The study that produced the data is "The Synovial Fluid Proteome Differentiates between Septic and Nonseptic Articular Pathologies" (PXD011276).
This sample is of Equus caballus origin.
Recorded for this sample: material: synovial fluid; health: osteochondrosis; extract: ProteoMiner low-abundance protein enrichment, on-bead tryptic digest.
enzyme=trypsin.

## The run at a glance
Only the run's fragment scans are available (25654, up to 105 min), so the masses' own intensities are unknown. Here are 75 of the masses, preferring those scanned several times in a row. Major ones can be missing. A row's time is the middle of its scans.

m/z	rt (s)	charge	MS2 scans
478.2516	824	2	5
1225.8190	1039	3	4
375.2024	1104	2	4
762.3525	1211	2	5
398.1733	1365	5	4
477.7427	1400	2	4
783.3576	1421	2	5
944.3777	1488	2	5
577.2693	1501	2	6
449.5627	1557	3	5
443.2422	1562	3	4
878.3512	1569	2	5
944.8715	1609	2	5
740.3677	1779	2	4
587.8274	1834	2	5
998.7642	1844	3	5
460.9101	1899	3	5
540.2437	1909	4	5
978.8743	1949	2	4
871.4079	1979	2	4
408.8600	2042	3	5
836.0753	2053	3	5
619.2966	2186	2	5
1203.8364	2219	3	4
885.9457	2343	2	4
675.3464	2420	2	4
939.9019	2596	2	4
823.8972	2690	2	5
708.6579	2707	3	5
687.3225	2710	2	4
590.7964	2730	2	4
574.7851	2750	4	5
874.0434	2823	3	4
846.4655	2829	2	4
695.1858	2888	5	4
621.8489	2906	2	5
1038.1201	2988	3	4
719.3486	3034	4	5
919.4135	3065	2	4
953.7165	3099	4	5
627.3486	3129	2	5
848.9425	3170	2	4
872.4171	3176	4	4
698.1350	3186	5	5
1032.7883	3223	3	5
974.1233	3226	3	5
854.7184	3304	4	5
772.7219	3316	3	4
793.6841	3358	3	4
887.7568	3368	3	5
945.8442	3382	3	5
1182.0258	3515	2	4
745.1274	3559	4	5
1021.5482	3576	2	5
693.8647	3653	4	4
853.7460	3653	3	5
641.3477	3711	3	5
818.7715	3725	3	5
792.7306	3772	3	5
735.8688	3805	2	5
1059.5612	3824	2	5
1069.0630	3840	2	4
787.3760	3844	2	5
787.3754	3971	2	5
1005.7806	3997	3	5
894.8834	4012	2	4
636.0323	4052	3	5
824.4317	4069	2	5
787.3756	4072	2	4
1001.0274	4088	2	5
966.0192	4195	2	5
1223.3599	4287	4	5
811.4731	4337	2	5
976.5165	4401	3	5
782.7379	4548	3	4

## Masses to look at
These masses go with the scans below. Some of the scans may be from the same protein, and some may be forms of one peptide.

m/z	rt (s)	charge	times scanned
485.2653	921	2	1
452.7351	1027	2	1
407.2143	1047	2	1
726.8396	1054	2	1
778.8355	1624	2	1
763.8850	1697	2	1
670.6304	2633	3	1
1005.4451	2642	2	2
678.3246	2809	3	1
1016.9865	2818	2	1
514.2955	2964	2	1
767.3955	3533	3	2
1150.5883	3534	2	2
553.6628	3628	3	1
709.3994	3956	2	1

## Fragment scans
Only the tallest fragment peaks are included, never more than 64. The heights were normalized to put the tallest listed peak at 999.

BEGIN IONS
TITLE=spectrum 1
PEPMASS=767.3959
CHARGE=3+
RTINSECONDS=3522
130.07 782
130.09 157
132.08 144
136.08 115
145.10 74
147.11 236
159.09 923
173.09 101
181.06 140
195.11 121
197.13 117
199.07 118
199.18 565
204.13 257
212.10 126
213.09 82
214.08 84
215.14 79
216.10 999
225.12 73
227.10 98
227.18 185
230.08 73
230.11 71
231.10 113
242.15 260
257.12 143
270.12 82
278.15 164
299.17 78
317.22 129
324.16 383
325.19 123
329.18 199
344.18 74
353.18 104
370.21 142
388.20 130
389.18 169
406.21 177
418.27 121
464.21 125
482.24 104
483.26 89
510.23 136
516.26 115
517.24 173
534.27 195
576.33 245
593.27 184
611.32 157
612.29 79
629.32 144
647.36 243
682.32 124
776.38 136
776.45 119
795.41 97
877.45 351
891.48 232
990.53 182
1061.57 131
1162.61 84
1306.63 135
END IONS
Proposed sequence: SQLQTAPPEWTALTEIQQMK - probable, 90%
From: Fibrinogen alpha chain (FGA, A0A3Q2HTG2)
Fragment ions:
b2: 216.10
imm W: 159.09
PPE internal: 324.16
y7: 877.45
QL internal: 242.15
y5: 647.36
y1: 147.11
b3: 329.18
y4: 534.27
y8: 990.53
y3: 406.21
y4-17: 517.24
y3-17: 389.18
y2: 278.15
y1-17: 130.09
b6: 629.32
QQ internal: 257.12
QLQ internal: 370.21
PPEW internal: 510.23
y9: 1061.57
y3-18: 388.20
QT-18 internal: 212.10
PPEWTA internal: 682.32
PP internal: 195.11
b2-17: 199.07
LT-18 internal: 197.13
y4-18: 516.26
TE internal: 231.10
TA internal: 173.09
PE internal: 227.10
y10: 1162.61
TE-18 internal: 213.09
LT internal: 215.14
b6-17: 612.29
LTE internal: 344.18
TA-28 internal: 145.10
QT internal: 230.11
Likely co-fragmented peptide: LLDNWDSLGTTLGK/2 at m/z 766.90, with y2 204.13, b2 227.18, y3 317.22, y4 418.27, y6 576.33, y8 776.45, y9 891.48, y12 1306.63

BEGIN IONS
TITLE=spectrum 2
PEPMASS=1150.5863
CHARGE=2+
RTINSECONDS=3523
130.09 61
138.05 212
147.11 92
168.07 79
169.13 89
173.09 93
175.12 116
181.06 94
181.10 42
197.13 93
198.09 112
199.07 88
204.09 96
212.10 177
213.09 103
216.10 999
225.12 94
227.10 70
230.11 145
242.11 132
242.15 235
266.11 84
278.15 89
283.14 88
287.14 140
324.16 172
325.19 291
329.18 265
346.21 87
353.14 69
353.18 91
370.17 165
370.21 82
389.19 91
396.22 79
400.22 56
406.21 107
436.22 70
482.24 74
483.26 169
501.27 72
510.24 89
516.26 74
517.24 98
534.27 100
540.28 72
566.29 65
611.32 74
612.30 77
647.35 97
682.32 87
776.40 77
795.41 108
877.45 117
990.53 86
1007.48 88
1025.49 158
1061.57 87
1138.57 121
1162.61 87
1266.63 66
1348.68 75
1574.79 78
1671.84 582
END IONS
Same neutral mass as scan 1, in a different charge state and at about the same time. Recurring here: that scan's y2, y3, y4, y5, y7, y8, y9 and y10.
Proposed sequence: SQLQTAPPEWTALTEIQQMK - confident, 99%
From: Fibrinogen alpha chain (FGA, A0A3Q2HTG2)
Fragment ions:
b2: 216.10
y14: 1671.84
b3: 329.18
QL internal: 242.15
QT-18 internal: 212.10
PPE internal: 324.16
QT internal: 230.11
y7: 877.45
b2-18: 198.09
y3: 406.21
y4: 534.27
y4-17: 517.24
y5: 647.35
TA internal: 173.09
y1: 147.11
y3-17: 389.19
PPEW internal: 510.24
y2: 278.15
b2-17: 199.07
y9: 1061.57
PPEWTA internal: 682.32
y10: 1162.61
y8: 990.53
QLQ internal: 370.21
y13: 1574.79
y6: 776.40
b6-17: 612.30
y11: 1348.68
y4-18: 516.26
b6-18: 611.32
b5-18: 540.28
PE internal: 227.10
y1-17: 130.09

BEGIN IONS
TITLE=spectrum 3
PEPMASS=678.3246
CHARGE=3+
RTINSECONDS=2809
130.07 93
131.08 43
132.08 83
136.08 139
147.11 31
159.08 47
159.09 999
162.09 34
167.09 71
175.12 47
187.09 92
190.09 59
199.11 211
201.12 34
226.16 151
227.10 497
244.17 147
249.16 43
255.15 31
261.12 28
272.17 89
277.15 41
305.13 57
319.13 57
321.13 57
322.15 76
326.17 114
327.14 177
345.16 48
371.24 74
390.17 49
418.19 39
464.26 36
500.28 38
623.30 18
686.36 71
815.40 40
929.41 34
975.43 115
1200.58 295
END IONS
Proposed sequence: GTWYPEVPKC[+57.0215]EWEVPR - confident, 99%
From: Sushi domain-containing protein (LOC106783161, F6YWC0)
Fragment ions:
imm W: 159.09
PE internal: 227.10
y9: 1200.58
PE-28 internal: 199.11
b3-18: 327.14
PK internal: 226.16
imm Y: 136.08
y7: 975.43
PEV internal: 326.17
y2: 272.17
y3: 371.24
y5: 686.36
YPE internal: 390.17
b3: 345.16
y1: 175.12
b2: 159.08
a2: 131.08
y6: 815.40
y4: 500.28
y2-17: 255.15
YP internal: 261.12

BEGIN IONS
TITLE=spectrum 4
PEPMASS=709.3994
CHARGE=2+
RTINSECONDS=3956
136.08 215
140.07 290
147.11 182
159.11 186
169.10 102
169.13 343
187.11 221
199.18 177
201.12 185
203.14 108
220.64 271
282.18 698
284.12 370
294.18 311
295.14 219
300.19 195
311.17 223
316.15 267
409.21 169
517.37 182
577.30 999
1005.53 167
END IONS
Proposed sequence: VSLLSDLLPADFK - confident, 99%
From: Fibrinogen alpha chain (FGA, A0A3Q2HTG2)
Fragment ions:
y5: 577.30
b3-18: 282.18
PAD internal: 284.12
y2: 294.18
LSD internal: 316.15
b2: 187.11
b3: 300.19
a2: 159.11
SL internal: 201.12
y1: 147.11
y3: 409.21
y9: 1005.53
b2-18: 169.10

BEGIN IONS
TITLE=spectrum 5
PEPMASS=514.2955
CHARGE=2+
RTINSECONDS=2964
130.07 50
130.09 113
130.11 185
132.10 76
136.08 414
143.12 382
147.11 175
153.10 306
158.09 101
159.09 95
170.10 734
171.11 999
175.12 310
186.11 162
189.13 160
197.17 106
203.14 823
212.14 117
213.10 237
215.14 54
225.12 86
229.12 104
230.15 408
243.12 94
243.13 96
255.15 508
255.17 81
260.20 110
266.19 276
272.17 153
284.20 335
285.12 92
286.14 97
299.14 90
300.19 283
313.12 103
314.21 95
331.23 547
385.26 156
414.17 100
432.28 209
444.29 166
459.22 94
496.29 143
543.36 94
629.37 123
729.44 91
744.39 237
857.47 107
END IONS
Proposed sequence: unidentified

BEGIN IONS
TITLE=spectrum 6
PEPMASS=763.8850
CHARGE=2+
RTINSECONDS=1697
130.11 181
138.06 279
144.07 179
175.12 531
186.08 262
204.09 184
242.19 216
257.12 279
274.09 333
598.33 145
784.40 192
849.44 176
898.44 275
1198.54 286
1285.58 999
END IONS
Proposed sequence: IKSGNENGEFYLR - confident, 99%
From: EGF-containing fibulin-like extracellular matrix protein 1 (EFEMP1, F6PVG3)
Fragment ions:
y11: 1285.58
y1: 175.12
y10: 1198.54
y7: 898.44
b2: 242.19
y6: 784.40
y4: 598.33

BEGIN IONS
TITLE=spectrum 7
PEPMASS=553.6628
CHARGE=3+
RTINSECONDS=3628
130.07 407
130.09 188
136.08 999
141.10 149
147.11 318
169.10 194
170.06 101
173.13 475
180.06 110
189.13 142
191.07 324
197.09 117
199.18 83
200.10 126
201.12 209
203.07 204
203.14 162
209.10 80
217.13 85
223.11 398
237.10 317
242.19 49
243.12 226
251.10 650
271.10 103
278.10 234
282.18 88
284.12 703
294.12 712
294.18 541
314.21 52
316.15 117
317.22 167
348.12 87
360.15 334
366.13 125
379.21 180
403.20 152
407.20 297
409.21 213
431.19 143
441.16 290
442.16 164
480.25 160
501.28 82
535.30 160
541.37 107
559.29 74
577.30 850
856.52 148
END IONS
Compared with scan 4, the neutral mass is about 241.18 Da heavier. The peaks in common include that scan's y1, y2, y3 and y5. Shifted by that mass: scan 4's b3 to 541.37 (b5 here).
Proposed sequence: LKVSLLSDLLPADFK - confident, 99%
From: Fibrinogen alpha chain (FGA, A0A3Q2HTG2)
Fragment ions:
y5: 577.30
PAD internal: 284.12
y2: 294.18
y1: 147.11
y3: 409.21
y1-17: 130.09
y4: 480.25
b8: 856.52
PADF internal: 431.19
LSD internal: 316.15
b5: 541.37
LPA internal: 282.18
y5-18: 559.29
SLL internal: 314.21
b2: 242.19

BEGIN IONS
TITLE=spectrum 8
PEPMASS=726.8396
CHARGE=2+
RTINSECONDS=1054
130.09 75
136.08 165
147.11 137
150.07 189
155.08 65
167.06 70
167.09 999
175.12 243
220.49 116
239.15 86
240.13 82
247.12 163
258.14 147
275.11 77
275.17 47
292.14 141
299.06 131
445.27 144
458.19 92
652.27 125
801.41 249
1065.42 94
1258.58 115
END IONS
Proposed sequence: [+57.0215]-HPGSSEPGSDGLQK - possible, 45% or H[+57.0215]PGSSEPGSDGLQK - possible, 40%
The site of the modification is ambiguous.
From: Fibrinogen alpha chain (FGA, A0A3Q2HTG2)
Fragment ions for the leading candidate:
a1: 167.09
y8: 801.41
y2-17: 258.14
y4: 445.27
b2: 292.14
y1: 147.11
b6: 652.27
y13: 1258.58
b11: 1065.42
PGSSE internal: 458.19
y1-17: 130.09
PG internal: 155.08
y2: 275.17

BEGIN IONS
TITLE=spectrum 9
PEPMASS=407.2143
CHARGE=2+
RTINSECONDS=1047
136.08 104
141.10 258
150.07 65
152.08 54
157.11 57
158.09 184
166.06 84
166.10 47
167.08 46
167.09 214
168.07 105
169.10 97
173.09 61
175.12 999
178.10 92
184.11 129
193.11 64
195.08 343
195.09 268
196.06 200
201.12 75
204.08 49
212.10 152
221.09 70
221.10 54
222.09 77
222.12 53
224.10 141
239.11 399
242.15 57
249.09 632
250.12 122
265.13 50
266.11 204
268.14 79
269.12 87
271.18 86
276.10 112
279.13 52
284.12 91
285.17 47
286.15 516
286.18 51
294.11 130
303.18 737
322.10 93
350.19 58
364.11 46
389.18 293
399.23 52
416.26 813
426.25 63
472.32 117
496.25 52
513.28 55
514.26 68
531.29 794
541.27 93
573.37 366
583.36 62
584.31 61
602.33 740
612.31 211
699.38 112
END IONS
Proposed sequence: NPADLQR - confident, 99%
From: EGF-containing fibulin-like extracellular matrix protein 1 (EFEMP1, F6PVG3)
Fragment ions:
y1: 175.12
y3: 416.26
y4: 531.29
y5: 602.33
y2: 303.18
y2-17: 286.15
b2-17: 195.08
PA-28 internal: 141.10
b3-17: 266.11
y1-17: 158.09
b2: 212.10
a2: 184.11
y6: 699.38
PA internal: 169.10
PAD internal: 284.12
y4-17: 514.26
y5-18: 584.31
y6^2: 350.19
y1-18: 157.11
LQ internal: 242.15
y4-18: 513.28
y3-17: 399.23
b3-18: 265.13
y2-18: 285.17

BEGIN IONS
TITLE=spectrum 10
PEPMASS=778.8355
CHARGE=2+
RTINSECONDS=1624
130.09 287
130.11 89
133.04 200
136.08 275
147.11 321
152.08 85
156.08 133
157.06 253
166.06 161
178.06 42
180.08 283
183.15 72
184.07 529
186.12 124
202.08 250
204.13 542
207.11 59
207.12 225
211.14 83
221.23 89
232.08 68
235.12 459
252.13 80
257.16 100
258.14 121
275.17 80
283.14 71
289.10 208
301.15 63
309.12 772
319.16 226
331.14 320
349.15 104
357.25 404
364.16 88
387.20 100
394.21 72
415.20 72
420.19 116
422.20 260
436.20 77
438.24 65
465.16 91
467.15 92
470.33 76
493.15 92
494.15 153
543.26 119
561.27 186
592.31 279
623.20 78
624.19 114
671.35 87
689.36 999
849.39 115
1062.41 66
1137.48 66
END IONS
Proposed sequence: [+57.0215]-GSFAC[+57.0215]QC[+57.0215]PPGYQK - likely, 75%
From: EGF-containing fibulin-like extracellular matrix protein 1 (EFEMP1, F6PVG3), if the peptide is right
Fragment ions:
y6: 689.36
b2-18: 184.07
y1: 147.11
b3-18: 331.14
y1-17: 130.09
y5: 592.31
imm Y: 136.08
b2: 202.08
imm C(cam): 133.04
y2-17: 258.14
PPGYQ internal: 543.26
b4: 420.19
y7: 849.39
b3: 349.15
y2-18: 257.16
PPG internal: 252.13
y2: 275.17
PPGY internal: 415.20
y9: 1137.48
b9: 1062.41
y3: 438.24

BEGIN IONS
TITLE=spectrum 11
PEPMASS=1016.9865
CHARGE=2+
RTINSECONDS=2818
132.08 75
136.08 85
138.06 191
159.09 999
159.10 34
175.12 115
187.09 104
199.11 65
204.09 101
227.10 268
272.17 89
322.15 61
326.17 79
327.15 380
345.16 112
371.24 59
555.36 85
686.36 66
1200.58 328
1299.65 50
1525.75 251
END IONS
The same neutral mass as scan 3, in a different charge state and at about the same time. Shared peaks include scan 3's b3, y1, y2, y3, y5 and y9.
Proposed sequence: GTWYPEVPKC[+57.0215]EWEVPR - confident, 99%
From: Sushi domain-containing protein (LOC106783161, F6YWC0)
Fragment ions:
imm W: 159.09
b3-18: 327.15
y9: 1200.58
PE internal: 227.10
y12: 1525.75
y1: 175.12
b3: 345.16
y2: 272.17
imm Y: 136.08
PEV internal: 326.17
y5: 686.36
PE-28 internal: 199.11
y3: 371.24
y10: 1299.65

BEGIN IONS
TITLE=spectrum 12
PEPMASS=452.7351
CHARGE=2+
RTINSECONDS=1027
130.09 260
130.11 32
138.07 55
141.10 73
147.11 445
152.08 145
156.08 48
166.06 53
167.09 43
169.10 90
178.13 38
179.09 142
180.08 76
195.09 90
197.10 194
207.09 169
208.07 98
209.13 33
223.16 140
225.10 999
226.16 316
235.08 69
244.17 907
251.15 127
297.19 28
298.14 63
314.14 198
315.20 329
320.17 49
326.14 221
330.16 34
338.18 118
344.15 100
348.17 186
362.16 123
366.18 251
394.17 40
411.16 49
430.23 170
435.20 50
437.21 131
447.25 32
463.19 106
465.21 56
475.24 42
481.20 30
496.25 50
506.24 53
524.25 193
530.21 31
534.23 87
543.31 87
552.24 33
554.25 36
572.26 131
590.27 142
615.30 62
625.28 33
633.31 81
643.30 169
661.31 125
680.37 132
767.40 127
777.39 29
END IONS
Proposed sequence: HSADLHPK - likely, 65% or HSADLPHK - unlikely, 10%
The peaks leave doubt about the order of one residue pair.
Fragment ions for the leading candidate:
b2: 225.10
y2: 244.17
y1: 147.11
y2-18: 226.16
y1-17: 130.09
DLH internal: 366.18
a2: 197.10
b5: 524.25
b6-18: 643.30
b2-18: 207.09
LH-28 internal: 223.16
y6: 680.37
ADLH internal: 437.21
y7: 767.40
LH internal: 251.15
b6: 661.31
a6: 633.31
b5-18: 506.24
a5: 496.25
b4: 411.16

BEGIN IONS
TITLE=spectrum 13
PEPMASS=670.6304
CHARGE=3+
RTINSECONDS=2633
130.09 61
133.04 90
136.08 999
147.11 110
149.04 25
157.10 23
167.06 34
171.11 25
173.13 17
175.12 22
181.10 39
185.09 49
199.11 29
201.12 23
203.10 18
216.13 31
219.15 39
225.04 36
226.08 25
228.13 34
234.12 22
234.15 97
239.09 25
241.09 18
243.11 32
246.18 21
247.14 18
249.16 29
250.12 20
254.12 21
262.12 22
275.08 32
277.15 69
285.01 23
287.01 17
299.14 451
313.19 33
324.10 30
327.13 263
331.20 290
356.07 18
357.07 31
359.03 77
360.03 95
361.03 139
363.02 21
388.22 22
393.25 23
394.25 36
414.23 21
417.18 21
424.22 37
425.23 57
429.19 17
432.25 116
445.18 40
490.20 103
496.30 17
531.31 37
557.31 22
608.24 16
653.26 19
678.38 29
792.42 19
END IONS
Proposed sequence: YYYYYC[+57.0215]NQNFVTPSK - likely, 75%
Fragment ions:
imm Y: 136.08
a2: 299.14
y3: 331.20
b2: 327.13
y4: 432.25
y1: 147.11
b3: 490.20
y2: 234.15
imm C(cam): 133.04
y1-17: 130.09
PS internal: 185.09
TP-18 internal: 181.10
FV-28 internal: 219.15
y5: 531.31
y3-18: 313.19
C[+57.0215]N internal: 275.08
NQ internal: 243.11
y2-18: 216.13
YC[+57.0215] internal: 324.10
y6: 678.38
TP internal: 199.11
TP-28 internal: 171.11
VT internal: 201.12
y3-18^2: 157.10
NF-28 internal: 234.12
NF internal: 262.12
y4-18: 414.23
b4: 653.26
y7: 792.42
FV internal: 247.14
VT-28 internal: 173.13

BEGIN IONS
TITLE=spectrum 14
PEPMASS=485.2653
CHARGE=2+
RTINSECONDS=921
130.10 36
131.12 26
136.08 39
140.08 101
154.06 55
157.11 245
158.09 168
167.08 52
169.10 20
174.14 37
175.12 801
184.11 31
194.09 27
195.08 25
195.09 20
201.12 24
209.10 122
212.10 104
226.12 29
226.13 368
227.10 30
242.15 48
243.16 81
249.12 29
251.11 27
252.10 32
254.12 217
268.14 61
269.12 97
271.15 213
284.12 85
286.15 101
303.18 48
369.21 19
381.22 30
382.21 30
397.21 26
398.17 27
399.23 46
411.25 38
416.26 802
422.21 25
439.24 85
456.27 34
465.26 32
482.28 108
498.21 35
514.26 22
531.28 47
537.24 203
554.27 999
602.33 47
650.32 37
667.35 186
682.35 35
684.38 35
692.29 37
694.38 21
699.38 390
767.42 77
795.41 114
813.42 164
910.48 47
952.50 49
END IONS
Relative to scan 9, the neutral mass is about 156.10 Da heavier. Recurring here: scan 9's y1, y2, y3, y4, y5 and y6.
Proposed sequence: RNPADLQR - confident, 99%
From: EGF-containing fibulin-like extracellular matrix protein 1 (EFEMP1, F6PVG3)
Fragment ions:
b5: 554.27
y3: 416.26
y1: 175.12
y6: 699.38
y1-18: 157.11
b2-17: 254.12
b2: 271.15
b5-17: 537.24
b6: 667.35
y1-17: 158.09
y7: 813.42
b7: 795.41
NP internal: 212.10
y2-17: 286.15
b5-17^2: 269.12
PAD internal: 284.12
b4: 439.24
a2: 243.16
a7: 767.42
y2: 303.18
LQ internal: 242.15
y5: 602.33
y4: 531.28
y3-17: 399.23
a4: 411.25
b6-17: 650.32
y6-17: 682.35
NP-28 internal: 184.11
NPAD internal: 398.17
PADL internal: 397.21
b4-17: 422.21
y4-17: 514.26
PA internal: 169.10

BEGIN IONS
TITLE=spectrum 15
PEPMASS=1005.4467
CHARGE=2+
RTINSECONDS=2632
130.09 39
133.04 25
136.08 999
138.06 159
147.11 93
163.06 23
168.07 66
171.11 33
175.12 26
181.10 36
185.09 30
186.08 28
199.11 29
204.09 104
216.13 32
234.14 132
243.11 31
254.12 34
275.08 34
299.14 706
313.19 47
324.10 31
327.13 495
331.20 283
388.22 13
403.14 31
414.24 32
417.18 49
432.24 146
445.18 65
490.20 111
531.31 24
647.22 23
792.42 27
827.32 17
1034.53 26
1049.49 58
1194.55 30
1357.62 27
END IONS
Proposed sequence: YYYYYC[+57.0215]NQNFVTPSK - likely, 75%
Fragment ions:
imm Y: 136.08
a2: 299.14
b2: 327.13
y3: 331.20
y4: 432.24
y2: 234.14
b3: 490.20
y1: 147.11
y3-18: 313.19
y1-17: 130.09
TP-18 internal: 181.10
C[+57.0215]N internal: 275.08
TP-28 internal: 171.11
y2-18: 216.13
y4-18: 414.24
YC[+57.0215] internal: 324.10
NQ internal: 243.11
C[+57.0215]NQ internal: 403.14
y10: 1194.55
PS internal: 185.09
TP internal: 199.11
y7: 792.42
y11: 1357.62
y9: 1034.53
imm C(cam): 133.04
y5: 531.31

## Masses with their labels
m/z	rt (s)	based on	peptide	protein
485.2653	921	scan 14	RNPADLQR	EFEMP1
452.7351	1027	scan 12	HSADLHPK (uncertain)	-
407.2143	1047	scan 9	NPADLQR	EFEMP1
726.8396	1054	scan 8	[+57.0215]-HPGSSEPGSDGLQK (site uncertain)	FGA
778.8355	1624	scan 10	[+57.0215]-GSFAC[+57.0215]QC[+57.0215]PPGYQK (uncertain)	EFEMP1, if the peptide is right
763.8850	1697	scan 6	IKSGNENGEFYLR	EFEMP1
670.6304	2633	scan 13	YYYYYC[+57.0215]NQNFVTPSK (uncertain)	-
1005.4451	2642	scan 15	YYYYYC[+57.0215]NQNFVTPSK (uncertain)	-
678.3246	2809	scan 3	GTWYPEVPKC[+57.0215]EWEVPR	Sushi domain-containing protein (F6YWC0)
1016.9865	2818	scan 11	GTWYPEVPKC[+57.0215]EWEVPR	Sushi domain-containing protein (F6YWC0)
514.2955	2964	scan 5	no label	-
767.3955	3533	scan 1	SQLQTAPPEWTALTEIQQMK	FGA
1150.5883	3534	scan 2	SQLQTAPPEWTALTEIQQMK	FGA
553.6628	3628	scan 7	LKVSLLSDLLPADFK	FGA
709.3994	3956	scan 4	VSLLSDLLPADFK	FGA

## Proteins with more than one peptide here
- Scans 1, 2, 4, 7 and 8: 4 peptides of Fibrinogen alpha chain (FGA, A0A3Q2HTG2). These scans cover residues 221-255 and 451-464 of its 733 residues.
- Scans 6, 9 and 14: 3 peptides of EGF-containing fibulin-like extracellular matrix protein 1 (EFEMP1, F6PVG3). These scans cover residues 262-269 and 549-561 of its 614 residues. Scan 10 may belong here too.